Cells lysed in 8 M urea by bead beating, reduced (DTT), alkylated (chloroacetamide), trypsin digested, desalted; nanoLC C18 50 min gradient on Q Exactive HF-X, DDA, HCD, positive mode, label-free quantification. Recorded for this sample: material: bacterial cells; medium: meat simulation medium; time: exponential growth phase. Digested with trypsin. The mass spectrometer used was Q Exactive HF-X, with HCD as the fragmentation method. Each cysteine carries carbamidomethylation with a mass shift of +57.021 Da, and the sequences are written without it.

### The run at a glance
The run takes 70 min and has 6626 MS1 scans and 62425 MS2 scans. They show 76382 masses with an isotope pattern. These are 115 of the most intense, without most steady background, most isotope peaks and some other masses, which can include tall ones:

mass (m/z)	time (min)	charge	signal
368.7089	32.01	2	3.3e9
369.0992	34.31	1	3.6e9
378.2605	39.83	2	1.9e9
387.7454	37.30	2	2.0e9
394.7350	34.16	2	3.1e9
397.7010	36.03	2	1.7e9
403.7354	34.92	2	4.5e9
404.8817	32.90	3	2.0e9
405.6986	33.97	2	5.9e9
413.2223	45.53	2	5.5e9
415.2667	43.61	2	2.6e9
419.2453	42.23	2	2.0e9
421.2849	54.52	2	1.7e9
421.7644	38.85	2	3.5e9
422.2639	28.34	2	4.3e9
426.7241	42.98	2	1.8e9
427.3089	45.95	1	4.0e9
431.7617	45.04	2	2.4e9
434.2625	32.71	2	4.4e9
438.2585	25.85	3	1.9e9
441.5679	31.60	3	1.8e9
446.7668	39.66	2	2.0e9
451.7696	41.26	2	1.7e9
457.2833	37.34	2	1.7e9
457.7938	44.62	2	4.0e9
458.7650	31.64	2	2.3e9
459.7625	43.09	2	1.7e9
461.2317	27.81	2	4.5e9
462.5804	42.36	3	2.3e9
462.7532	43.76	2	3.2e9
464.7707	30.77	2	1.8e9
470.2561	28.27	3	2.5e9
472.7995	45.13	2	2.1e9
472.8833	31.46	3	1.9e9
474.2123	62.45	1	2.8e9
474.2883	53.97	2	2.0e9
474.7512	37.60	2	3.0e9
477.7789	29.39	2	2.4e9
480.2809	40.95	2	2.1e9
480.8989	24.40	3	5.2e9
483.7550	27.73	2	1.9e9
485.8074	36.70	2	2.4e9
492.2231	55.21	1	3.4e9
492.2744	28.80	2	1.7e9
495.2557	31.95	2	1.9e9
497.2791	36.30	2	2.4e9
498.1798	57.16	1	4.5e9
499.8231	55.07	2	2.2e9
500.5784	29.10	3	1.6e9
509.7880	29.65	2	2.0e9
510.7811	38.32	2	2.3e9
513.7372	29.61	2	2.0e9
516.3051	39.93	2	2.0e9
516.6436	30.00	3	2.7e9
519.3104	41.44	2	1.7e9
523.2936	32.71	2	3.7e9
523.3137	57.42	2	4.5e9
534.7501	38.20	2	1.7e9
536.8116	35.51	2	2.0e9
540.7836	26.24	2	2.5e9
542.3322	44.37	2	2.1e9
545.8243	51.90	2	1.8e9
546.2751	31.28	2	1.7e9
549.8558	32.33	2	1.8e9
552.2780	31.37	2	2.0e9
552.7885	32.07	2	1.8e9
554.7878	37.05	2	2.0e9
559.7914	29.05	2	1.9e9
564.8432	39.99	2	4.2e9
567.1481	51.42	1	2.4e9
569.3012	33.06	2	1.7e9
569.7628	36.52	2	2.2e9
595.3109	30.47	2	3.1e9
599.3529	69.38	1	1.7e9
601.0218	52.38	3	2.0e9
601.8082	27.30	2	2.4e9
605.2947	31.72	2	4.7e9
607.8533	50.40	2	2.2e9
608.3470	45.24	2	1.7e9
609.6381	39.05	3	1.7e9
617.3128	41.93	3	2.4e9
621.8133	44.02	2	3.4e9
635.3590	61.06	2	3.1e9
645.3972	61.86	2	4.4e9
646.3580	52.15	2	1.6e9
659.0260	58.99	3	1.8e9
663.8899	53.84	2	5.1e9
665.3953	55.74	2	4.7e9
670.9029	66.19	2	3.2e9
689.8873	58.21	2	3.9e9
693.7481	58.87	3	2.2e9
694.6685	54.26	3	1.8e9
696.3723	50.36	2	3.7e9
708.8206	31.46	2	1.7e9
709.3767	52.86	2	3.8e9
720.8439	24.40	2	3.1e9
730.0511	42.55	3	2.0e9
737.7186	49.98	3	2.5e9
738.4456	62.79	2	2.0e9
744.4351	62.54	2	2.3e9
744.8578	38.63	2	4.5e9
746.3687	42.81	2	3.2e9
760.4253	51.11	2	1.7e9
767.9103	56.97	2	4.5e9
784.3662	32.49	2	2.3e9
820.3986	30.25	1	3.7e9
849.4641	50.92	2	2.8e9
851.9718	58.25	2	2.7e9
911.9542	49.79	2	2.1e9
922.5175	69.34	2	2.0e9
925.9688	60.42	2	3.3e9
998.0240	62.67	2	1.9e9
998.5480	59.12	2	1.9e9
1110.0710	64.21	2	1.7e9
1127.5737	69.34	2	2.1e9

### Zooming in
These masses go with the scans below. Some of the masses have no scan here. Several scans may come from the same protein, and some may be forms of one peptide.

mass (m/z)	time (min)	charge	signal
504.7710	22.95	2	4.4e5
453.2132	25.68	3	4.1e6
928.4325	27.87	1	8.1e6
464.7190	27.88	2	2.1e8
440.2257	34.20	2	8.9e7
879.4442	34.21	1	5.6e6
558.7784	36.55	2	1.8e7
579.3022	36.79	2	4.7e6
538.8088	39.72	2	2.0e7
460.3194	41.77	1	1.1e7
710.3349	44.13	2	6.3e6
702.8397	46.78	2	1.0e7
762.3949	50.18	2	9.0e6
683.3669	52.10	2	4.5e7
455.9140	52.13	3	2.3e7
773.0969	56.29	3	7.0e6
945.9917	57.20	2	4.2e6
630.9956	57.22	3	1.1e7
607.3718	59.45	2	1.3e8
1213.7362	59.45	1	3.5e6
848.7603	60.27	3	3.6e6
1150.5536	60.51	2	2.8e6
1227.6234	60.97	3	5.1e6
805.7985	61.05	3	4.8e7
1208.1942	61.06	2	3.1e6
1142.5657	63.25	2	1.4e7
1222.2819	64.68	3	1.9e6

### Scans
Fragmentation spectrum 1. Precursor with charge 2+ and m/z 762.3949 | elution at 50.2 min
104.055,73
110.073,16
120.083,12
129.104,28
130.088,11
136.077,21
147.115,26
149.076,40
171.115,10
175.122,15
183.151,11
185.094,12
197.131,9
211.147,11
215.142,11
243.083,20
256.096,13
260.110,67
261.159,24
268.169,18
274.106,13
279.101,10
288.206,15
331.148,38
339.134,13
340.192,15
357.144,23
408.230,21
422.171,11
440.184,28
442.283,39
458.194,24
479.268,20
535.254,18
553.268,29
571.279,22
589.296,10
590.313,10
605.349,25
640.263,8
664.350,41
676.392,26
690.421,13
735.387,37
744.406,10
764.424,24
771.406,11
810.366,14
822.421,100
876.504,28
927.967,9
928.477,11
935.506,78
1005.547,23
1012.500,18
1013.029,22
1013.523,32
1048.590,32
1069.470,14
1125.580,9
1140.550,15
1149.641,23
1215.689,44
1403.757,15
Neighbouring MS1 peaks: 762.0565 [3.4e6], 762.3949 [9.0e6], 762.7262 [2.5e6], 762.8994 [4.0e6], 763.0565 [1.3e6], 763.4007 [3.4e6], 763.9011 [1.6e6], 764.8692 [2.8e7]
Matched peaks: 147.115 is y1+ +K, 261.159 is y2+ +N, 408.230 is y3+ +F, 479.268 is y4+ +A, 664.350 is y6+ +GQ, 735.387 is y7+ +A, 822.421 is y8+ +S, 935.506 is y9+ +L, 1048.590 is y10+ +L, 1149.641 is y11+ +T, 274.106 is b3+ +DGT, 589.296 is b6+ +TTL, 129.104 is y1-H2O+, 130.088 is y1-NH3+, 256.096 is b3-H2O+, 357.144 is b4-H2O+, 458.194 is b5-H2O+, 571.279 is b6-H2O+, 771.406 is b8-H2O+, 120.083 is F immonium
Best hit: DGTTTLLSAGQAFNK - 0.90
Source protein: M3 family oligoendopeptidase (RAK27_06750, A0AAW9JS55)

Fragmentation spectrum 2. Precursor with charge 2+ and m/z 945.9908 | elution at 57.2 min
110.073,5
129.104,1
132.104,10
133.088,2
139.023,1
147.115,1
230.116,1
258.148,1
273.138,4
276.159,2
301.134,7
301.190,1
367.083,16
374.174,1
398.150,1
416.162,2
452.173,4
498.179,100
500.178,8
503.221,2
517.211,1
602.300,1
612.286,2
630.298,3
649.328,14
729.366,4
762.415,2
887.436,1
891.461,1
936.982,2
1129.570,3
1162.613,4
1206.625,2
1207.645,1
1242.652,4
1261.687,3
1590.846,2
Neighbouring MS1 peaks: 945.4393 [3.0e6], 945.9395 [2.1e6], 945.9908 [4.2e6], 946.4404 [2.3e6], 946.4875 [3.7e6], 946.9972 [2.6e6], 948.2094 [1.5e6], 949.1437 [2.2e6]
Matched peaks: 147.115 is y1+ +K, 276.159 is y2+ +E, 649.328 is y5+ +PFE, 762.415 is y6+ +I, 891.461 is y7+ +E, 1162.613 is y10+ +GTI, 1261.687 is y11+ +V, 1590.846 is y14+ +DTL, 301.134 is b2+ +HY, 416.162 is b3+ +D, 517.211 is b4+ +T, 630.298 is b5+ +L, 729.366 is b6+ +V, 887.436 is b8+ +GT, 1129.570 is b10+ +IE, 1242.652 is b11+ +I, 129.104 is y1-H2O+, 258.148 is y2-H2O+, 398.150 is b3-H2O+, 612.286 is b5-H2O+, 273.138 is a2+, 602.300 is a5+, 936.982 is parent-H2O++, 374.174 is int. PFE, 503.221 is int. PFEE, 110.073 is H immonium
Best hit: HYDTLVGTIEIPFEEK - 0.99
Source protein: M3 family oligoendopeptidase (RAK27_06750, A0AAW9JS55)

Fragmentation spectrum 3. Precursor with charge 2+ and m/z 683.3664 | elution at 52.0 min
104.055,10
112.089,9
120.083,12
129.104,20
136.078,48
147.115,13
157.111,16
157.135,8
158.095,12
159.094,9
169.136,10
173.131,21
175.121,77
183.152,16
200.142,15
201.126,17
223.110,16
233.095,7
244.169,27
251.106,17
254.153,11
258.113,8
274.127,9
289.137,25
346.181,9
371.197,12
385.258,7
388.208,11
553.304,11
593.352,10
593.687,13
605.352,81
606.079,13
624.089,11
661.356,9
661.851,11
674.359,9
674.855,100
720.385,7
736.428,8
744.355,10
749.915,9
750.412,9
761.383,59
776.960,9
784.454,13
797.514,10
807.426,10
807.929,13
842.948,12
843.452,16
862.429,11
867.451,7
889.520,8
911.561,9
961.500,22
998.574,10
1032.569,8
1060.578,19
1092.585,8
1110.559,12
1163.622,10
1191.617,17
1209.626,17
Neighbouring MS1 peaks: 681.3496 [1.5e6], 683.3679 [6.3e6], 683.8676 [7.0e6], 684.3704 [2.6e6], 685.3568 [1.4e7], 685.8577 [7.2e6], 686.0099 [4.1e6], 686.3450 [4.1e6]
Matched peaks: 175.121 is y1+ +R, 605.352 is y5+, 720.385 is y6+ +D, 867.451 is y7+ +F, 1110.559 is y9+ +GW, 1209.626 is y10+ +V, 761.383 is b6+, 862.429 is b7+ +T, 961.500 is b8+ +V, 1060.578 is b9+ +V, 1191.617 is b10+ +M, 157.111 is y1-H2O+, 158.095 is y1-NH3+, 289.137 is y2-NH3+, 388.208 is y3-NH3+, 744.355 is b6-NH3+, 1032.569 is a9+, 1163.622 is a10+, 674.359 is parent-H2O++, 674.855 is parent-NH3++, 173.131 is int. TV-CO, 201.126 is int. TV, 104.055 is M immonium, 112.089 is R-NH3 immonium, 120.083 is F immonium, 159.094 is W immonium
Best hit: RVGWFDTVVMR - 0.99
Source protein: Adenylosuccinate synthetase (purA, A0AAW9K7M9)

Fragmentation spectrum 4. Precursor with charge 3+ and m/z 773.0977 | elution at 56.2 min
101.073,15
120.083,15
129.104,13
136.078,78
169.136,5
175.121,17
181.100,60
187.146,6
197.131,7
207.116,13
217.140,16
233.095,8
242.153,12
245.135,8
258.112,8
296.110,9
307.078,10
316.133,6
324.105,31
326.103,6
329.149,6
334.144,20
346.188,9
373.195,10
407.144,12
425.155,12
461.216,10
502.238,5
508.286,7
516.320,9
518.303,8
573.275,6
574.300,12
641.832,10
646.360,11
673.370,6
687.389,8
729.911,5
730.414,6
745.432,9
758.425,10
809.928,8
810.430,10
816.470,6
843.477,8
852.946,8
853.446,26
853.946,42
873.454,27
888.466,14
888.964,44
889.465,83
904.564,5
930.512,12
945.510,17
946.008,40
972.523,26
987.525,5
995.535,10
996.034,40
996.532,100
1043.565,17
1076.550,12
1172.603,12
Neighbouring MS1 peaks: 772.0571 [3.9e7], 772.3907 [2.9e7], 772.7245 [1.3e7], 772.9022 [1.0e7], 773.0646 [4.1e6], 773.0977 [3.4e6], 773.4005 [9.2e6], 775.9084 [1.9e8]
Matched peaks: 518.303 is y5+, 646.360 is y6+ +Q, 745.432 is y7+ +V, 816.470 is y8+ +A, 930.512 is y9+ +N, 129.104 is y1-H2O+, 101.073 is Q immonium, 120.083 is F immonium, 136.078 is Y immonium
Best hit: IKYGLTQSFSFINAVQSANVK isolated at M+2 - 0.85
Source protein: M3 family oligoendopeptidase (RAK27_06750, A0AAW9JS55)

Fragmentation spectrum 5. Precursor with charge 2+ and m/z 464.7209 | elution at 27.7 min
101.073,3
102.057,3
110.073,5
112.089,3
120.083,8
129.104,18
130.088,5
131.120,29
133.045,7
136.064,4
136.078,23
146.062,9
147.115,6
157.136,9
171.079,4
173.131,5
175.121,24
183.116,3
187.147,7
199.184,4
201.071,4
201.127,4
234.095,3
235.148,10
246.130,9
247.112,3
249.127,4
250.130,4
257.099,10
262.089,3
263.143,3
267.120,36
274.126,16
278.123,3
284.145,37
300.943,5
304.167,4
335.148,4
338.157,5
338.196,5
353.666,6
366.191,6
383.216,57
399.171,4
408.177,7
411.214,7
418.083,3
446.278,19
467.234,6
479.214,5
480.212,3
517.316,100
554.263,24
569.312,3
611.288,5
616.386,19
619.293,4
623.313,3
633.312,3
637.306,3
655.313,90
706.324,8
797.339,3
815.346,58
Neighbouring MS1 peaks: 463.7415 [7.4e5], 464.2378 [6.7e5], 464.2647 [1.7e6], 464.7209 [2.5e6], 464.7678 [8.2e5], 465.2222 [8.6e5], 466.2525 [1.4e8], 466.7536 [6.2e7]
Matched peaks: 175.121 is y1+ +R, 304.167 is y2+ +E, 467.234 is y3+ +Y, 554.263 is y4+ +S, 655.313 is y5+ +T, 815.346 is y6+ +C, 408.177 is y6++, 274.126 is b2+ +IC, 637.306 is y5-H2O+, 797.339 is y6-H2O+, 399.171 is y6-H2O++, 246.130 is a2+, 102.057 is E immonium, 112.089 is R-NH3 immonium, 133.045 is C(cam) immonium, 136.078 is Y immonium
Best hit: ICTSYER - 0.99
Source protein: Adenylosuccinate synthetase (purA, A0AAW9K7M9)

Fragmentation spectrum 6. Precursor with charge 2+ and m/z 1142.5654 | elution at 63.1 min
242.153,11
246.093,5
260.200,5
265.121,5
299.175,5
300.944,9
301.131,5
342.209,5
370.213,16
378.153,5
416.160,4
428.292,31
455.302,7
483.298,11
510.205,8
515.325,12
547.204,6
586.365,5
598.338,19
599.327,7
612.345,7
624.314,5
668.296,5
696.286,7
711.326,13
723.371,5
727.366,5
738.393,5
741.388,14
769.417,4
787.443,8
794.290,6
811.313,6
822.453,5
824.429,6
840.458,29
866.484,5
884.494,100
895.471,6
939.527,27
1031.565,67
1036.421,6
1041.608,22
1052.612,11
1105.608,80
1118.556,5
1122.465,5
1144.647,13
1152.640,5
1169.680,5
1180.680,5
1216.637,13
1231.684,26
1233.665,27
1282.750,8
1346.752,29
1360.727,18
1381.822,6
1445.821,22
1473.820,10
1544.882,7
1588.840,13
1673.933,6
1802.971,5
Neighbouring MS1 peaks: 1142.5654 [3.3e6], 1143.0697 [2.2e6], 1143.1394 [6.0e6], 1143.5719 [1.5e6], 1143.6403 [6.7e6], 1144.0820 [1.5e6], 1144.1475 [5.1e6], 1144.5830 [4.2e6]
Matched peaks: 260.200 is y2+ +LK, 428.292 is y4+ +PA, 515.325 is y5+ +S, 586.365 is y6+ +A, 787.443 is y9+ +GGS, 884.494 is y10+ +P, 1031.565 is y11+ +F, 1144.647 is y12+ +I, 1231.684 is y13+ +S, 1360.727 is y14+ +E, 1473.820 is y15+ +L, 1588.840 is y16+ +D, 265.121 is b2+ +YT, 510.205 is b4+ +MN, 696.286 is b5+ +W, 811.313 is b6+ +D, 866.484 is y10-H2O+, 378.153 is b3-H2O+, 794.290 is b6-NH3+, 1036.421 is b8-NH3+, 1122.465 is b9-H2O+, 668.296 is a5+, 246.093 is int. MN, 301.131 is int. NW, 416.160 is int. NWD, 547.204 is int. MNWD
Best hit: YTMNWDLESIFPGGSASPALK - 0.99
Source protein: M3 family oligoendopeptidase (RAK27_06750, A0AAW9JS55)
Probable second peptide in the scan: AGLQIEEVVLQPLAISSAAM(ox)TK/2 at m/z 1143.14, with 242.153 is b3+, 370.213 is b4+, 483.298 is b5+, 612.345 is b6+, 624.314 is y6+, 741.388 is b7+, 824.429 is y8+, 840.458 is b8+, 895.471 is y9+, 939.527 is b9+, 1052.612 is b10+, 1105.608 is y11+, 1180.680 is b11+, 1233.665 is y12+, 1346.752 is y13+, 1445.821 is y14+, 1544.882 is y15+, 1673.933 is y16+, 1802.971 is y17+

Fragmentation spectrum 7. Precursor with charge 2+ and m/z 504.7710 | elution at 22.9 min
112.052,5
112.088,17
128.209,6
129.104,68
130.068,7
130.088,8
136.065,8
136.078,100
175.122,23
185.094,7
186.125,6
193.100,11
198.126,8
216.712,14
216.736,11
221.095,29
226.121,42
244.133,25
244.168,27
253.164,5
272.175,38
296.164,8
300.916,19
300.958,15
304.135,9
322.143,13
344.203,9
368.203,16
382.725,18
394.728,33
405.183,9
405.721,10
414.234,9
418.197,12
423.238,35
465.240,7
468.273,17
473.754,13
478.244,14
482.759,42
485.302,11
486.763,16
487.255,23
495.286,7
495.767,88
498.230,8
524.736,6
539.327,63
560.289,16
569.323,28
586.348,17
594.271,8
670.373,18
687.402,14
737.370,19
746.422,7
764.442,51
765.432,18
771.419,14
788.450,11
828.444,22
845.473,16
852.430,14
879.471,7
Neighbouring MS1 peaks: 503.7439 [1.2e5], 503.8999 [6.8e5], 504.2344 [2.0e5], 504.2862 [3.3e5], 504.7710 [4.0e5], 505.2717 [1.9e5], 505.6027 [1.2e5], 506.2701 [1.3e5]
Matched peaks: 175.122 is y1+ +R, 272.175 is y2+ +P, 485.302 is y4+ +GR, 586.348 is y5+ +T, 687.402 is y6+ +T, 344.203 is y6++, 788.450 is y7+ +T, 394.728 is y7++, 845.473 is y8+ +G, 423.238 is y8++, 221.095 is b2+ +YG, 322.143 is b3+ +T, 737.370 is b7+, 468.273 is y4-NH3+, 569.323 is y5-NH3+, 670.373 is y6-NH3+, 771.419 is y7-NH3+, 828.444 is y8-NH3+, 414.234 is y8-H2O++, 304.135 is b3-H2O+, 405.183 is b4-H2O+, 193.100 is a2+, 495.767 is parent-H2O++, 112.088 is R-NH3 immonium, 136.078 is Y immonium
Best hit: YGTTTGRPR - 0.99
Source protein: Adenylosuccinate synthetase (purA, A0AAW9K7M9)

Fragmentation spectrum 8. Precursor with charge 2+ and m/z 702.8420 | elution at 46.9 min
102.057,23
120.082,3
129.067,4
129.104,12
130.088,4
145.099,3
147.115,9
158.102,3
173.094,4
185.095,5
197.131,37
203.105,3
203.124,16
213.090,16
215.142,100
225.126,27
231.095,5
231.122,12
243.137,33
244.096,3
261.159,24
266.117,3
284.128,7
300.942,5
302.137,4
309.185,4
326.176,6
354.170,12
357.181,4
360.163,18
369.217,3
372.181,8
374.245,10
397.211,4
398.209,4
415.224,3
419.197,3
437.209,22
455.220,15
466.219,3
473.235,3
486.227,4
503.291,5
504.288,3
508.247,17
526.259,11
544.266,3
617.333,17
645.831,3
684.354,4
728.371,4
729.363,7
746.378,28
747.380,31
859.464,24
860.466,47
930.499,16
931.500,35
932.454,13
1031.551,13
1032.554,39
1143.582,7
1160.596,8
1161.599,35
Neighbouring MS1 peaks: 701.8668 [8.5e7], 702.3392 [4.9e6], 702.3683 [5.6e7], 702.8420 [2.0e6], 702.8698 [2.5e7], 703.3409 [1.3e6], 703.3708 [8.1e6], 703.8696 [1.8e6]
Matched peaks: none
Best hit: no peptide assigned

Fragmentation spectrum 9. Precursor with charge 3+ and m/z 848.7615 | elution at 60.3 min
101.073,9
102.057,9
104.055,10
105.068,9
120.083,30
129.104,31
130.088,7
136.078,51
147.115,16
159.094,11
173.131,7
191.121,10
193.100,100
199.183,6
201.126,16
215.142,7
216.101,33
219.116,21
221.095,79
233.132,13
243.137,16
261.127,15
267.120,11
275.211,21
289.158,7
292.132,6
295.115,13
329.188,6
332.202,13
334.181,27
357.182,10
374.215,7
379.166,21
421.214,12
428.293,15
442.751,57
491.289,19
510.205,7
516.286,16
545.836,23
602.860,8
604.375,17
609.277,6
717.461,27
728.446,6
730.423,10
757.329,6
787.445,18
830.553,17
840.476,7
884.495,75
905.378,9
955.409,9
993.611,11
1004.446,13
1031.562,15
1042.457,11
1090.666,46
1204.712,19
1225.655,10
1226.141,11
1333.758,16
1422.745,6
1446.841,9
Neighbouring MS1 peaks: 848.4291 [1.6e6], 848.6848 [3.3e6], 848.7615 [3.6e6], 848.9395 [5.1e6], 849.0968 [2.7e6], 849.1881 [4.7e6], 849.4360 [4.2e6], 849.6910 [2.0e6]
Matched peaks: 147.115 is y1+ +K, 428.293 is y4+ +PAL, 730.423 is y8+, 787.445 is y9+ +G, 884.495 is y10+ +P, 442.751 is y10++, 1031.562 is y11+ +F, 516.286 is y11++, 129.104 is y1-H2O+, 130.088 is y1-NH3+, 216.101 is int. GSA, 510.205 is int. YTMN, 102.057 is E immonium, 104.055 is M immonium, 120.083 is F immonium, 136.078 is Y immonium, 159.094 is W immonium
Best hit: MKYTMNWDLESIFPGGSASPALK isolated at M+1 - 0.85
Source protein: M3 family oligoendopeptidase (RAK27_06750, A0AAW9JS55)

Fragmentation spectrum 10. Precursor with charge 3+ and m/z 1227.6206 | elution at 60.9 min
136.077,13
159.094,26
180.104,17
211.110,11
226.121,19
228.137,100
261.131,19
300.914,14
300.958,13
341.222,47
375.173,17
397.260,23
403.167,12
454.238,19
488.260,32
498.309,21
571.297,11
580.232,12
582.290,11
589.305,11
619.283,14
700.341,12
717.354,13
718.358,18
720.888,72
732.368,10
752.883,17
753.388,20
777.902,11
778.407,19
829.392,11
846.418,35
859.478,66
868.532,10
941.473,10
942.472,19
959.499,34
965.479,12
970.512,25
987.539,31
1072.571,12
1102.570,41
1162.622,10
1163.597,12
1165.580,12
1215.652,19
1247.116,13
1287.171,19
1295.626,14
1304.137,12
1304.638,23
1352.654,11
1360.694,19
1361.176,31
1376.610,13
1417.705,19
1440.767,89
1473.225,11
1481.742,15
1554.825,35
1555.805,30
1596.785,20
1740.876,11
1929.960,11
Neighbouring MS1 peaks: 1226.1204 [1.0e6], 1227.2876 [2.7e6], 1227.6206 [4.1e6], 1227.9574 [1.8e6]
Matched peaks: 397.260 is y3+ +HLK, 498.309 is y4+ +T, 859.478 is y7+ +PTY, 987.539 is y8+ +Q, 1102.570 is y9+ +D, 1215.652 is y10+ +L, 1440.767 is y12+ +PQ, 720.888 is y12++, 1555.805 is y13+ +N(deam), 778.407 is y13++, 1929.960 is y16+ +TSW, 965.479 is y16++, 1165.580 is y20++, 1247.116 is y21++ +Y, 1304.638 is y22++ +D, 1361.176 is y23++ +I, 1417.705 is y24++ +I, 1481.742 is y25++ +Q, 1596.785 is y27++ +TE, 228.137 is b2+ +IN, 341.222 is b3+ +L, 488.260 is b4+ +M(ox), 589.305 is b5+ +T, 718.358 is b6+ +E, 846.418 is b7+ +Q, 959.499 is b8+ +I, 1072.571 is b9+ +I, 970.512 is y8-NH3+, 1295.626 is y22-H2O++, 1352.654 is y23-NH3++, 1473.225 is y25-NH3++, 211.110 is b2-NH3+, 571.297 is b5-H2O+, 700.341 is b6-H2O+, 829.392 is b7-NH3+, 942.472 is b8-NH3+, 226.121 is int. PQ, 261.131 is int. LM(ox), 375.173 is int. NLM(ox), 454.238 is int. N(deam)PQL, 136.077 is Y immonium, 159.094 is W immonium
Best hit: INLM(ox)TEQIIDYTAEVTSWN(deam)PQLDQPTYTHLK isolated at M+1 - 0.90
Source protein: M3 family oligoendopeptidase (RAK27_06750, A0AAW9JS55)

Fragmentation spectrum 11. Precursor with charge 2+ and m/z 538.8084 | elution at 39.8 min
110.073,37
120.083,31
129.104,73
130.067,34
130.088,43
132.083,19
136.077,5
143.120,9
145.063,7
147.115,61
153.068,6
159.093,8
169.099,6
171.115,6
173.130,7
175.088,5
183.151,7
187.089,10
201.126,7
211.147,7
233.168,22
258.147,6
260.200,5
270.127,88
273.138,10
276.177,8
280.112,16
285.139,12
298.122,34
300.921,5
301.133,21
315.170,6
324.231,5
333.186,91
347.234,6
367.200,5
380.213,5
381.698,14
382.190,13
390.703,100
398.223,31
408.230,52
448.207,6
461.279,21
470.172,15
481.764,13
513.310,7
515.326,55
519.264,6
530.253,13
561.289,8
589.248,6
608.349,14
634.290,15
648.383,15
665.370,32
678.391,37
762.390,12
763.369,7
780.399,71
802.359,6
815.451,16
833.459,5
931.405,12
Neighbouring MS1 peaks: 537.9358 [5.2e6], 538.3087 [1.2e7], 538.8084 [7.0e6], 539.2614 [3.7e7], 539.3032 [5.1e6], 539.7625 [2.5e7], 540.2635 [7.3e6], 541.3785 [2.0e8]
Matched peaks: 147.115 is y1+ +K, 260.200 is y2+ +L, 347.234 is y3+ +S, 515.326 is y5+ +PA, 678.391 is y6+ +Y, 815.451 is y7+ +H, 408.230 is y7++, 481.764 is y8++ +F, 398.223 is b3+ +IFH, 561.289 is b4+ +Y, 129.104 is y1-H2O+, 130.088 is y1-NH3+, 201.126 is y4-NH3++, 380.213 is b3-H2O+, 233.168 is a2+, 448.207 is int. FHY, 110.073 is H immonium, 120.083 is F immonium, 136.077 is Y immonium
Best hit: IFHYPASLK isolated at M+1 - 0.99
Source protein: Adenylosuccinate synthetase (purA, A0AAW9K7M9)

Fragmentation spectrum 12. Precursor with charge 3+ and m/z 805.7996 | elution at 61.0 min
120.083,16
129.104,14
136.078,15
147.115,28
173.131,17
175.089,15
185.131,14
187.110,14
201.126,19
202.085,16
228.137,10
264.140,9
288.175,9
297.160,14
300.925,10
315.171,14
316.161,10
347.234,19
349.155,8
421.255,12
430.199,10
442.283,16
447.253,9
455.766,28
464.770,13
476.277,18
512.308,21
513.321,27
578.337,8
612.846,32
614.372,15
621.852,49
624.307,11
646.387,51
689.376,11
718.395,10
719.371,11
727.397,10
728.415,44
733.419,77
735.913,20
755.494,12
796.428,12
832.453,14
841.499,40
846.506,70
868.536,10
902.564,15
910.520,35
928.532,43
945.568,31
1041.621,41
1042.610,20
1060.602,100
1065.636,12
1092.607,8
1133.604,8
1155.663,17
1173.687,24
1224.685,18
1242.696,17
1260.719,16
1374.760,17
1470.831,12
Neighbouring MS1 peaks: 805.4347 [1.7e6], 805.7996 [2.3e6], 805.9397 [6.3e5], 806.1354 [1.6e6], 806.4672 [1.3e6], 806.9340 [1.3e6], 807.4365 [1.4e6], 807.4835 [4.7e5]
Matched peaks: 147.115 is y1+ +K, 347.234 is y3+ +TV, 476.277 is y4+ +E, 646.387 is y6+ +GL, 733.419 is y7+ +S, 846.506 is y8+ +L, 945.568 is y9+ +V, 1060.602 is y10+ +D, 1173.687 is y11+ +I, 1260.719 is y12+ +S, 1374.760 is y13+ +N, 513.321 is b5+, 614.372 is b6+ +T, 728.415 is b7+ +N, 841.499 is b8+ +L, 421.255 is b8++, 928.532 is b9+ +S, 464.770 is b9++, 1041.621 is b10+ +L, 1155.663 is b11+ +N, 578.337 is b11++, 1242.696 is b12+ +S, 621.852 is b12++, 735.913 is b14++ +ID, 129.104 is y1-H2O+, 1470.831 is y14-NH3+, 120.083 is b2-NH3++, 910.520 is b9-H2O+, 455.766 is b9-H2O++, 512.308 is b10-H2O++, 1224.685 is b12-H2O+, 612.846 is b12-H2O++, 727.397 is b14-NH3++, 173.131 is int. LS-CO, 187.110 is int. VS, 201.126 is int. LS, 202.085 is int. NS, 228.137 is int. NL, 297.160 is int. NLS-H2O, 315.171 is int. NLS, 430.199 is int. NSID
Best hit: RVSGITNLSLNSIDVLSGLETVK - 0.99
Source protein: Adenylosuccinate synthetase (purA, A0AAW9K7M9)

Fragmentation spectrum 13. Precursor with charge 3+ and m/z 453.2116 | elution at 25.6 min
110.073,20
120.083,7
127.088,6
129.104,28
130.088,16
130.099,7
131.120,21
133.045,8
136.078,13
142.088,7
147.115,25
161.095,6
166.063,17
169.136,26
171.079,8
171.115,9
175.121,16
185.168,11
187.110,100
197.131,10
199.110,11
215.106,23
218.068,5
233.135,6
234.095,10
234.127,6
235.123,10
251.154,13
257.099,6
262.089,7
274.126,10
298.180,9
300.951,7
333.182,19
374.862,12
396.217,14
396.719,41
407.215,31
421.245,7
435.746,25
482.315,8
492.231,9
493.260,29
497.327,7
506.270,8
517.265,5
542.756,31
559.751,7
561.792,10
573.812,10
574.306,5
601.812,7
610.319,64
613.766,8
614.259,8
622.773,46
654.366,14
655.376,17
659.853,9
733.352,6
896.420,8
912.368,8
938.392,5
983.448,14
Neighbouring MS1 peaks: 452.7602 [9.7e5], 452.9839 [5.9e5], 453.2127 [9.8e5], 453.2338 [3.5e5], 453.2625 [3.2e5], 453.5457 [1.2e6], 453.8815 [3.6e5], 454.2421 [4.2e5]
Compared with scan 5, the neutral mass is about 429.19 Da heavier. The peaks in common include scan 5's b2+. Moved by the same mass, divided by the ion's charge: that scan's y2+ to 733.352 (y6+ here), y3+ to 896.420 (y7+ here), y4+ to 983.448 (y8+ here), y6++ to 622.773 (y10++ here).
Matched peaks: 147.115 is y1+ +K, 333.182 is y3+ +GE, 733.352 is y6+ +ERN(deam), 896.420 is y7+ +Y, 983.448 is y8+ +S, 492.231 is y8++, 542.756 is y9++ +T, 622.773 is y10++ +C, 274.126 is b2+ +IC, 129.104 is y1-H2O+, 130.088 is y1-NH3+, 613.766 is y10-H2O++, 614.259 is y10-NH3++, 133.045 is C(cam) immonium, 136.078 is Y immonium
Best hit: ICTSYERN(deam)GEK - 0.98
Source protein: Adenylosuccinate synthetase (purA, A0AAW9K7M9)

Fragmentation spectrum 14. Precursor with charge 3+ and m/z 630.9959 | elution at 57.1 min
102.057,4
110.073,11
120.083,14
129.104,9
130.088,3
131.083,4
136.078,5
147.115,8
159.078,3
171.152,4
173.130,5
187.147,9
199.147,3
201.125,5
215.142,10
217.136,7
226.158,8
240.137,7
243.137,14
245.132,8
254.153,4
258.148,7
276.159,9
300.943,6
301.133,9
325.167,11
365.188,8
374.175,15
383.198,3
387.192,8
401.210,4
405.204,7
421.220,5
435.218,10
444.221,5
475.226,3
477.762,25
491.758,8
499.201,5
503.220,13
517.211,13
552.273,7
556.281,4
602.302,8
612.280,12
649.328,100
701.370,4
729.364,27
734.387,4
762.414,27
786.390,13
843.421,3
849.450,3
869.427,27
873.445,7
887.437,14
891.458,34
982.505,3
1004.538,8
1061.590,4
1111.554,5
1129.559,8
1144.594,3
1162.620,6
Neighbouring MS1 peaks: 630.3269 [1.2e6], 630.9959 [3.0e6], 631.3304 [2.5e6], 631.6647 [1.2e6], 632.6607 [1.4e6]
The same neutral mass as scan 2, in a different charge state and at about the same time. The peaks in common include that scan's b8+, b10+, y1+, y2+, y5+, y6+, y7+ and y10+.
Matched peaks: 147.115 is y1+ +K, 276.159 is y2+ +E, 405.204 is y3+ +E, 552.273 is y4+ +F, 649.328 is y5+ +P, 325.167 is y5++, 762.414 is y6+ +I, 891.458 is y7+ +E, 1004.538 is y8+ +I, 1162.620 is y10+ +GT, 301.133 is b2+ +HY, 517.211 is b4+ +DT, 729.364 is b6+ +LV, 365.188 is b6++, 786.390 is b7+ +G, 887.437 is b8+ +T, 444.221 is b8++, 1129.559 is b10+ +IE, 129.104 is y1-H2O+, 130.088 is y1-NH3+, 258.148 is y2-H2O+, 387.192 is y3-H2O+, 873.445 is y7-H2O+, 1144.594 is y10-H2O+, 499.201 is b4-H2O+, 612.280 is b5-H2O+, 869.427 is b8-H2O+, 435.218 is b8-H2O++, 982.505 is b9-H2O+, 491.758 is b9-H2O++, 1111.554 is b10-H2O+, 556.281 is b10-H2O++, 701.370 is a6+, 131.083 is int. GT-CO, 159.078 is int. GT, 187.147 is int. TL-CO, 215.142 is int. TL, 217.136 is int. PF-CO, 243.137 is int. IE, 245.132 is int. PF, 374.175 is int. PFE, 401.210 is int. GTIE, 503.220 is int. PFEE, 102.057 is E immonium, 110.073 is H immonium, 120.083 is F immonium, 136.078 is Y immonium
Best hit: HYDTLVGTIEIPFEEK - 0.99
Source protein: M3 family oligoendopeptidase (RAK27_06750, A0AAW9JS55)

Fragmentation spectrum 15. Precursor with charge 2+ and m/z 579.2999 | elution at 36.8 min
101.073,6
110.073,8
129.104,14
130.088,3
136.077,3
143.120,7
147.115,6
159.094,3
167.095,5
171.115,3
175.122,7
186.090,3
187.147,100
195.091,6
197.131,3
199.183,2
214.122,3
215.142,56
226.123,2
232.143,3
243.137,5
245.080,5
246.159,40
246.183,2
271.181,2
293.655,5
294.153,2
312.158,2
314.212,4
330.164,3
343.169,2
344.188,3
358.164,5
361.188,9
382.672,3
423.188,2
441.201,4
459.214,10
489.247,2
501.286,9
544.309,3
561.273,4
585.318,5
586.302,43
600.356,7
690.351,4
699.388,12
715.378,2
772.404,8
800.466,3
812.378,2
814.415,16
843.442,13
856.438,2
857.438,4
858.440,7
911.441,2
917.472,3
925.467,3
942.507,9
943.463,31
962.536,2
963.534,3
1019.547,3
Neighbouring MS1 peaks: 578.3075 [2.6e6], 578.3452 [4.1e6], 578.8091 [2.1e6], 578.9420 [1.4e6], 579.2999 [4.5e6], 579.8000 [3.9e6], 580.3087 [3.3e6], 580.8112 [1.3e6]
Matched peaks: 175.122 is y1+ +R, 246.159 is y2+ +A, 361.188 is y3+ +N(deam), 489.247 is y4+ +Q, 586.302 is y5+ +P, 293.655 is y5++, 699.388 is y6+ +L, 814.415 is y7+ +D, 943.463 is y8+ +E, 215.142 is b2+ +TL, 344.188 is b3+ +E, 459.214 is b4+ +D, 197.131 is b2-H2O+, 441.201 is b4-H2O+, 187.147 is a2+, 226.123 is int. PQ, 243.137 is int. LE, 245.080 is int. ED, 358.164 is int. LED, 101.073 is Q immonium
Best hit: TLEDLPQN(deam)AR - 0.99
Source protein: Adenylosuccinate synthetase (purA, A0AAW9K7M9)

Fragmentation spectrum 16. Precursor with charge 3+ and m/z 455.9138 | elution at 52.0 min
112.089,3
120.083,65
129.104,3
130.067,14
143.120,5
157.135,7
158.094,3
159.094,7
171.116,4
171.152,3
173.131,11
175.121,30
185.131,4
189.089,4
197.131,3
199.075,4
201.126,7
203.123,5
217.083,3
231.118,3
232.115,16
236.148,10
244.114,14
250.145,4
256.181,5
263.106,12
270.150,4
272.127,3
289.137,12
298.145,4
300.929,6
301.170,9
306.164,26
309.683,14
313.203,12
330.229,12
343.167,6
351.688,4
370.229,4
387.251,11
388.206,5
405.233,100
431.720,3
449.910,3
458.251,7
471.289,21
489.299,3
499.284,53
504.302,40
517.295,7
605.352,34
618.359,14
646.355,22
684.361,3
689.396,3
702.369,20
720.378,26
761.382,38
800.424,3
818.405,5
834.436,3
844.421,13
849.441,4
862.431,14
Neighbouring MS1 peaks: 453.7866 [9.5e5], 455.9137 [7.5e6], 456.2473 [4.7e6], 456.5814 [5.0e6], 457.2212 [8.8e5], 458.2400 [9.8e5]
The same neutral mass as scan 3, at another charge and at about the same time. The peaks in common include that scan's b6+, b7+, y1+, y5+ and y6+.
Matched peaks: 175.121 is y1+ +R, 306.164 is y2+ +M, 405.233 is y3+ +V, 203.123 is y3++, 504.302 is y4+ +V, 605.352 is y5+ +T, 720.378 is y6+ +D, 256.181 is b2+ +RV, 313.203 is b3+ +G, 499.284 is b4+ +W, 250.145 is b4++, 646.355 is b5+ +F, 761.382 is b6+ +D, 862.431 is b7+ +T, 431.720 is b7++, 158.094 is y1-NH3+, 289.137 is y2-NH3+, 388.206 is y3-NH3+, 702.369 is y6-H2O+, 351.688 is y6-H2O++, 849.441 is y7-H2O+, 844.421 is b7-H2O+, 471.289 is a4+, 618.359 is a5+, 834.436 is a7+, 449.910 is parent-H2O+++, 173.131 is int. TV-CO, 189.089 is int. DT-CO, 199.075 is int. DT-H2O, 201.126 is int. TV, 217.083 is int. DT, 231.118 is int. VM, 263.106 is int. FD, 112.089 is R-NH3 immonium, 120.083 is F immonium, 159.094 is W immonium
Best hit: RVGWFDTVVMR - 0.99
Source protein: Adenylosuccinate synthetase (purA, A0AAW9K7M9)

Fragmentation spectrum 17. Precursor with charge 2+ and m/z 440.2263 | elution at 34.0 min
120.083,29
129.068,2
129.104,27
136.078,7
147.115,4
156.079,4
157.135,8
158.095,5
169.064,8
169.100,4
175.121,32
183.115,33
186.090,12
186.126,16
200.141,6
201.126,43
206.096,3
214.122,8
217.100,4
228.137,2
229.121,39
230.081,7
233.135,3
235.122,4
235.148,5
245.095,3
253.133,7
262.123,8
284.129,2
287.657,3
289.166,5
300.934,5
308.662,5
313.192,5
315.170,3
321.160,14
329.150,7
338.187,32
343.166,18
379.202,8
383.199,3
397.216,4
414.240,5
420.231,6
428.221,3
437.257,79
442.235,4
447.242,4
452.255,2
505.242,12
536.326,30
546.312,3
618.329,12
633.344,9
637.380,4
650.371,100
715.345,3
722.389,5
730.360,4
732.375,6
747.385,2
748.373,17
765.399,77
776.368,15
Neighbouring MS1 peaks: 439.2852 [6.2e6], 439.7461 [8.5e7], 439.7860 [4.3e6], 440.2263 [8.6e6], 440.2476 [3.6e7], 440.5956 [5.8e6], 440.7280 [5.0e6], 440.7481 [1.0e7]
Matched peaks: 175.121 is y1+ +R, 289.166 is y2+ +N, 505.242 is y4+ +SE, 618.329 is y5+ +L, 732.375 is y6+ +N, 262.123 is b2+ +FN, 158.095 is y1-NH3+, 715.345 is y6-NH3+, 245.095 is b2-NH3+, 120.083 is F immonium
Best hit: FNLSENR - 0.90
Source protein: M3 family oligoendopeptidase (RAK27_06750, A0AAW9JS55)
Probable second peptide in the scan: LDNVVYR/2 at m/z 439.75, with 229.121 is b2+, 338.187 is y2+, 343.166 is b3+, 437.257 is y3+, 442.235 is b4+, 536.326 is y4+, 650.371 is y5+, 765.399 is y6+

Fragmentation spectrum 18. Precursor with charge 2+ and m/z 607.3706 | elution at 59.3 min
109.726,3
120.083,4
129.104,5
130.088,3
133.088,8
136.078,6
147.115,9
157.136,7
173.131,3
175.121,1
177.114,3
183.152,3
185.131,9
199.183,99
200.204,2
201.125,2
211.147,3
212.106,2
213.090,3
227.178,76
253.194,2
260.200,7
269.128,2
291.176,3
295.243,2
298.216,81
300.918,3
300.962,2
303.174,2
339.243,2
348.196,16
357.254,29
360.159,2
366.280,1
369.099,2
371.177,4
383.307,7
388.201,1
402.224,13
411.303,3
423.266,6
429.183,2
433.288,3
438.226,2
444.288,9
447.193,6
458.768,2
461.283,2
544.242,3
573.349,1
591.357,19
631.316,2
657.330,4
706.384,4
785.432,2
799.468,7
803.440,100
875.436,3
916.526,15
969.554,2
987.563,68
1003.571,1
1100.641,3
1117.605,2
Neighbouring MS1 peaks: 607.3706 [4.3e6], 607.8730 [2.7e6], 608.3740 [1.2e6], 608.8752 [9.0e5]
Matched peaks: 147.115 is y1+ +K, 260.200 is y2+ +I, 357.254 is y3+ +P, 444.288 is y4+ +S, 591.357 is y5+ +F, 706.384 is y6+ +D, 803.440 is y7+ +P, 402.224 is y7++, 916.526 is y8+ +L, 458.768 is y8++, 987.563 is y9+ +A, 1100.641 is y10+ +I, 227.178 is b2+ +LI, 298.216 is b3+ +A, 411.303 is b4+ +L, 129.104 is y1-H2O+, 130.088 is y1-NH3+, 339.243 is y3-H2O+, 573.349 is y5-H2O+, 785.432 is y7-H2O+, 969.554 is y9-H2O+, 199.183 is a2+, 383.307 is a4+, 157.136 is int. IA-CO, 183.152 is int. LP-CO, 185.131 is int. IA, 211.147 is int. LP, 213.090 is int. PD, 360.159 is int. PDF, 447.193 is int. PDFS, 657.330 is int. PDFSPI, 120.083 is F immonium
Best hit: LIALPDFSPIK - 0.99
Source protein: M3 family oligoendopeptidase (RAK27_06750, A0AAW9JS55)

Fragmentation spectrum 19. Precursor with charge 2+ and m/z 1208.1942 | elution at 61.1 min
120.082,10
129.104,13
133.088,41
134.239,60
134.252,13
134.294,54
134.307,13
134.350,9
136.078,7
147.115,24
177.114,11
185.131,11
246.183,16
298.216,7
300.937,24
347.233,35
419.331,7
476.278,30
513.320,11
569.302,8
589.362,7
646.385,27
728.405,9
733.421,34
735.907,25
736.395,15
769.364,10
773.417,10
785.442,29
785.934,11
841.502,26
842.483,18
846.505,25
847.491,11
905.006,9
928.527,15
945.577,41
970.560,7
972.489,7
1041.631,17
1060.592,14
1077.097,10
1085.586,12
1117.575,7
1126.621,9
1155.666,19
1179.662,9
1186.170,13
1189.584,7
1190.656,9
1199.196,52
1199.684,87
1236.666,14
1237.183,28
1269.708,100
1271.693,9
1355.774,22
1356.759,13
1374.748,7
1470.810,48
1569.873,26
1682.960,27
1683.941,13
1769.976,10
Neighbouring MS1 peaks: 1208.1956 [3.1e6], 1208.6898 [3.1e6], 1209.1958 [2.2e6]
The same neutral mass as scan 12, at another charge and at about the same time. The peaks in common include scan 12's y3+, y4+, y6+, y7+, y8+, y9+, y10+ and y13+.
Matched peaks: 147.115 is y1+ +K, 246.183 is y2+ +V, 347.233 is y3+ +T, 476.278 is y4+ +E, 589.362 is y5+ +L, 646.385 is y6+ +G, 733.421 is y7+ +S, 846.505 is y8+ +L, 945.577 is y9+ +V, 1060.592 is y10+ +D, 1374.748 is y13+ +NSI, 513.320 is b5+, 728.405 is b7+ +TN, 841.502 is b8+ +L, 928.527 is b9+ +S, 1041.631 is b10+ +L, 1155.666 is b11+ +N, 1355.774 is b13+ +SI, 1470.810 is b14+ +D, 735.907 is b14++, 1569.873 is b15+ +V, 785.442 is b15++, 1682.960 is b16+ +L, 1769.976 is b17+ +S, 970.560 is b19++ +GL, 1085.586 is b21++ +ET, 129.104 is y1-H2O+, 1356.759 is y13-H2O+, 905.006 is b18-H2O++, 1077.097 is b21-NH3++, 1126.621 is b22-NH3++, 1199.196 is parent-H2O++, 1199.684 is parent-NH3++
Best hit: RVSGITNLSLNSIDVLSGLETVK - 0.99
Source protein: Adenylosuccinate synthetase (purA, A0AAW9K7M9)

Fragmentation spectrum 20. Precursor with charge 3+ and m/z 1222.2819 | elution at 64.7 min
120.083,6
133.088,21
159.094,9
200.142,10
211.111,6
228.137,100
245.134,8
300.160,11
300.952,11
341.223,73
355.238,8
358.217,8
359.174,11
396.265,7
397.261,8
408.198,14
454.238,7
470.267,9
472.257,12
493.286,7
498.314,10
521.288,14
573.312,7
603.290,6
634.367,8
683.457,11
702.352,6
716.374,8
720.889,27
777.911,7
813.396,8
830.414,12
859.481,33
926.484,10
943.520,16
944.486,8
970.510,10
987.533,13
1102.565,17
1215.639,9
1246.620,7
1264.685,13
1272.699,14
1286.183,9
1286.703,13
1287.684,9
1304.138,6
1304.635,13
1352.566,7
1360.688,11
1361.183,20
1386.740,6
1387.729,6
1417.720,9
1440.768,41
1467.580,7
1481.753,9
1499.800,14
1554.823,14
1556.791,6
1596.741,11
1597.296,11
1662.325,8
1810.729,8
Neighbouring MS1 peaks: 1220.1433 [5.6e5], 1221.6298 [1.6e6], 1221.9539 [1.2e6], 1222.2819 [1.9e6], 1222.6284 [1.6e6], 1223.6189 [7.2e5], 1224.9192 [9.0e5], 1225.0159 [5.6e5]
Matched peaks: 397.261 is y3+ +HLK, 498.314 is y4+ +T, 859.481 is y7+ +PTY, 987.533 is y8+ +Q, 1102.565 is y9+ +D, 1215.639 is y10+ +L, 1440.768 is y12+ +PQ, 720.889 is y12++, 1554.823 is y13+ +N, 777.911 is y13++, 1246.620 is y21++, 1304.138 is y22++ +D, 1360.688 is y23++ +I, 1481.753 is y25++ +Q(deam)I, 1662.325 is y28++ +MTE, 228.137 is b2+ +IN, 341.223 is b3+ +L, 472.257 is b4+ +M, 573.312 is b5+ +T, 702.352 is b6+ +E, 944.486 is b8+ +Q(deam)I, 970.510 is y8-NH3+, 211.111 is b2-NH3+, 813.396 is b7-H2O+, 926.484 is b8-H2O+, 200.142 is a2+, 245.134 is int. LM, 300.160 is int. AEV, 454.238 is int. PQLD, 159.094 is W immonium, 1304.635 is y22++ 13C, 1361.183 is y23++ 13C
Best hit: INLMTEQ(deam)IIDYTAEVTSWNPQLDQPTYTHLK isolated at M+1 - 0.65; INLMTEQIIDYTAEVTSWNPQLDQPTYTHLK isolated at M+2 - 0.20; INLMTEQIIDYTAEVTSWN(deam)PQLDQPTYTHLK isolated at M+1 - 0.05
Source protein: M3 family oligoendopeptidase (RAK27_06750, A0AAW9JS55)

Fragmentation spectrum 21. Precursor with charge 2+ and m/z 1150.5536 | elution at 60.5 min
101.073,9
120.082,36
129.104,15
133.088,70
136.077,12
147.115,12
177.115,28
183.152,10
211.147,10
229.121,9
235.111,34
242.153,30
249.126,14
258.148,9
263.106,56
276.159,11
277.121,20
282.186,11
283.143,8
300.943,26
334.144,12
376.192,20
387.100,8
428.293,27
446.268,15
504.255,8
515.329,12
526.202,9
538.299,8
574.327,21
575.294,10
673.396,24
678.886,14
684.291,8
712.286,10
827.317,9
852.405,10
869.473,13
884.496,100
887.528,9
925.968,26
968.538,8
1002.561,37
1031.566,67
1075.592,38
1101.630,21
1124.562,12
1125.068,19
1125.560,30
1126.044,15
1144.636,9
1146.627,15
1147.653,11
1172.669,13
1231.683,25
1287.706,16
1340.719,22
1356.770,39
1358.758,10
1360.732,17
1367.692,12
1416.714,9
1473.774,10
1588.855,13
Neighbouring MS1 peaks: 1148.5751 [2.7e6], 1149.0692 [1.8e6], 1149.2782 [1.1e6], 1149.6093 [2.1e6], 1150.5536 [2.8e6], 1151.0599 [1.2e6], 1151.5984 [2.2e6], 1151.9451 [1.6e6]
Relative to scan 6, this peptide measures about 15.98 Da heavier. The peaks in common include that scan's y4+, y5+, y10+, y11+, y13+, y14+ and y16+.
Matched peaks: 147.115 is y1+ +K, 428.293 is y4+ +PAL, 515.329 is y5+ +S, 673.396 is y7+ +SA, 884.496 is y10+ +PGG, 1031.566 is y11+ +F, 1231.683 is y13+ +SI, 1360.732 is y14+ +E, 1588.855 is y16+ +DL, 526.202 is b4+, 712.286 is b5+ +W, 827.317 is b6+ +D, 129.104 is y1-H2O+, 684.291 is a5+, 282.186 is int. PAL, 120.082 is F immonium, 136.077 is Y immonium
Best hit: YTM(ox)NWDLESIFPGGSASPALK - 0.90
Source protein: M3 family oligoendopeptidase (RAK27_06750, A0AAW9JS55)

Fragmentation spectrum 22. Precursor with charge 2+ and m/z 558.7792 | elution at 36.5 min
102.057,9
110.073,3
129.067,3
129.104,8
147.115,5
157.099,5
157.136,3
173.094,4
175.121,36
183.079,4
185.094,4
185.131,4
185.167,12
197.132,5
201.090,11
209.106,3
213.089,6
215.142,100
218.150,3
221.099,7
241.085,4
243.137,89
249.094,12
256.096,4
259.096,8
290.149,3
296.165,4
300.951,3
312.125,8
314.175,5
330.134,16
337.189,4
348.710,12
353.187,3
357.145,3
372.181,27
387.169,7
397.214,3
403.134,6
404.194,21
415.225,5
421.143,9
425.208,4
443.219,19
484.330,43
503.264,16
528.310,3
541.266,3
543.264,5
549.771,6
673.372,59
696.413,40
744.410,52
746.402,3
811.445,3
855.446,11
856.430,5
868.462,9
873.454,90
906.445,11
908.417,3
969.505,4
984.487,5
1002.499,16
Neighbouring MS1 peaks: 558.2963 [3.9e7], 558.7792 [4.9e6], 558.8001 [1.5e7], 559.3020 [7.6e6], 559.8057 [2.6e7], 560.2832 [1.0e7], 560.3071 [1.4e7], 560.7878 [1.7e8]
Matched peaks: 175.121 is y1+ +R, 484.330 is y4+ +PLV, 696.413 is y6+ +PD, 348.710 is y6++, 811.445 is y7+ +D, 868.462 is y8+ +G, 969.505 is y9+ +T, 249.094 is b2+ +M(ox)T, 421.143 is b4+ +GD, 185.094 is b2-CH4SO+, 357.145 is b4-CH4SO+, 403.134 is b4-H2O+, 221.099 is a2+, 549.771 is parent-H2O++
Best hit: M(ox)TGDPDPLVR - 0.99
Source protein: M3 family oligoendopeptidase (RAK27_06750, A0AAW9JS55)

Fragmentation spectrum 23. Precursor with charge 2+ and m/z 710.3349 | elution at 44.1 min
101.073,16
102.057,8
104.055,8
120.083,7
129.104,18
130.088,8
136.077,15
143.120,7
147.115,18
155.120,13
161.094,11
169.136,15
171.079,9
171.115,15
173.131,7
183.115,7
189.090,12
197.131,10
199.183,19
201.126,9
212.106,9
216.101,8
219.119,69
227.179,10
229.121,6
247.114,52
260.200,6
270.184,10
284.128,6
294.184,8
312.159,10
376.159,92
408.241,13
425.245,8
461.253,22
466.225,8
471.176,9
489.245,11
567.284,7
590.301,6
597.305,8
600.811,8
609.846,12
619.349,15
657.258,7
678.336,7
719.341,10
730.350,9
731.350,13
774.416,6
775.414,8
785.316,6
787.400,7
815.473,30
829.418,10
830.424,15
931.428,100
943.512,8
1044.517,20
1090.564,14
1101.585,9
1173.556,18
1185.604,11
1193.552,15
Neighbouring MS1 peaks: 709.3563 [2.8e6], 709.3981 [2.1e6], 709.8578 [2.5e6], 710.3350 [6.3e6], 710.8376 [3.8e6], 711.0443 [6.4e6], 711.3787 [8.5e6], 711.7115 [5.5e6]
Matched peaks: 147.115 is y1+ +K, 461.253 is y3+ +WQ, 590.301 is y4+ +E, 719.341 is y5+ +E, 931.428 is y7+ +PD, 1044.517 is y8+ +I, 1173.556 is y9+ +E, 247.114 is b2+ +M(ox)V, 376.159 is b3+ +E, 489.245 is b4+ +I, 129.104 is y1-H2O+, 130.088 is y1-NH3+, 183.115 is b2-CH4SO+, 312.159 is b3-CH4SO+, 425.245 is b4-CH4SO+, 219.119 is a2+, 678.336 is parent-CH4SO++, 201.126 is int. VE-CO, 229.121 is int. VE, 471.176 is int. PDEE, 657.258 is int. PDEEW, 785.316 is int. PDEEWQ, 101.073 is Q immonium, 102.057 is E immonium, 104.055 is M immonium
Best hit: M(ox)VEIPDEEWQK - 0.99
Source protein: M3 family oligoendopeptidase (RAK27_06750, A0AAW9JS55)
Probable second peptide in the scan: GTTSLHPISYQMPVSSAQVK/3 at m/z 711.04, with 597.305 is b6+, 619.349 is y6+, 815.473 is y8+, 1185.604 is b11+

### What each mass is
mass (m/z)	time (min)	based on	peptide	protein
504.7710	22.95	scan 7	YGTTTGRPR	purA
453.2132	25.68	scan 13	ICTSYERN(deam)GEK	purA
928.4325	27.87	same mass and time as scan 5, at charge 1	ICTSYER	purA
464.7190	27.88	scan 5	ICTSYER	purA
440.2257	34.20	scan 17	FNLSENR	M3 family oligoendopeptidase (A0AAW9JS55)
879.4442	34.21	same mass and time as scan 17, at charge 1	FNLSENR	M3 family oligoendopeptidase (A0AAW9JS55)
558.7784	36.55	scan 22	M(ox)TGDPDPLVR	M3 family oligoendopeptidase (A0AAW9JS55)
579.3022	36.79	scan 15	TLEDLPQN(deam)AR	purA
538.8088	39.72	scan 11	IFHYPASLK isolated at M+1	purA
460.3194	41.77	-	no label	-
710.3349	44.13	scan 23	M(ox)VEIPDEEWQK	M3 family oligoendopeptidase (A0AAW9JS55)
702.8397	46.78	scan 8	no label	-
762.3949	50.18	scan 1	DGTTTLLSAGQAFNK	M3 family oligoendopeptidase (A0AAW9JS55)
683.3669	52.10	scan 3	RVGWFDTVVMR	purA
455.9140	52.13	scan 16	RVGWFDTVVMR	purA
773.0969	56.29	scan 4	IKYGLTQSFSFINAVQSANVK isolated at M+2	M3 family oligoendopeptidase (A0AAW9JS55)
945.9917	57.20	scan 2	HYDTLVGTIEIPFEEK	M3 family oligoendopeptidase (A0AAW9JS55)
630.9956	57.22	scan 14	HYDTLVGTIEIPFEEK	M3 family oligoendopeptidase (A0AAW9JS55)
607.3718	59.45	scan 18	LIALPDFSPIK	M3 family oligoendopeptidase (A0AAW9JS55)
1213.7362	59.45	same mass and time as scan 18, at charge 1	LIALPDFSPIK	M3 family oligoendopeptidase (A0AAW9JS55)
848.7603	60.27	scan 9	MKYTMNWDLESIFPGGSASPALK isolated at M+1	M3 family oligoendopeptidase (A0AAW9JS55)
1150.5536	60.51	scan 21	YTM(ox)NWDLESIFPGGSASPALK	M3 family oligoendopeptidase (A0AAW9JS55)
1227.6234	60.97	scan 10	INLM(ox)TEQIIDYTAEVTSWN(deam)PQLDQPTYTHLK isolated at M+1	M3 family oligoendopeptidase (A0AAW9JS55)
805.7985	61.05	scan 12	RVSGITNLSLNSIDVLSGLETVK	purA
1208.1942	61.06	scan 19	RVSGITNLSLNSIDVLSGLETVK	purA
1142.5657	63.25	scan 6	YTMNWDLESIFPGGSASPALK	M3 family oligoendopeptidase (A0AAW9JS55)
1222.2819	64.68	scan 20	INLMTEQ(deam)IIDYTAEVTSWNPQLDQPTYTHLK isolated at M+1 (uncertain)	M3 family oligoendopeptidase (A0AAW9JS55)

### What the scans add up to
- Scans 1, 2, 4, 6, 9, 10, 14, 17, 18, 20, 21, 22 and 23: 10 peptides of M3 family oligoendopeptidase (RAK27_06750, A0AAW9JS55). These scans cover residues 1-23, 26-56, 65-85, 114-142 and 171-211 of its 603 residues.
- Scans 3, 5, 7, 11, 12, 13, 15, 16 and 19: 7 peptides of Adenylosuccinate synthetase (purA, A0AAW9K7M9). These scans cover residues 296-315, 319-361 and 385-394 of its 430 residues.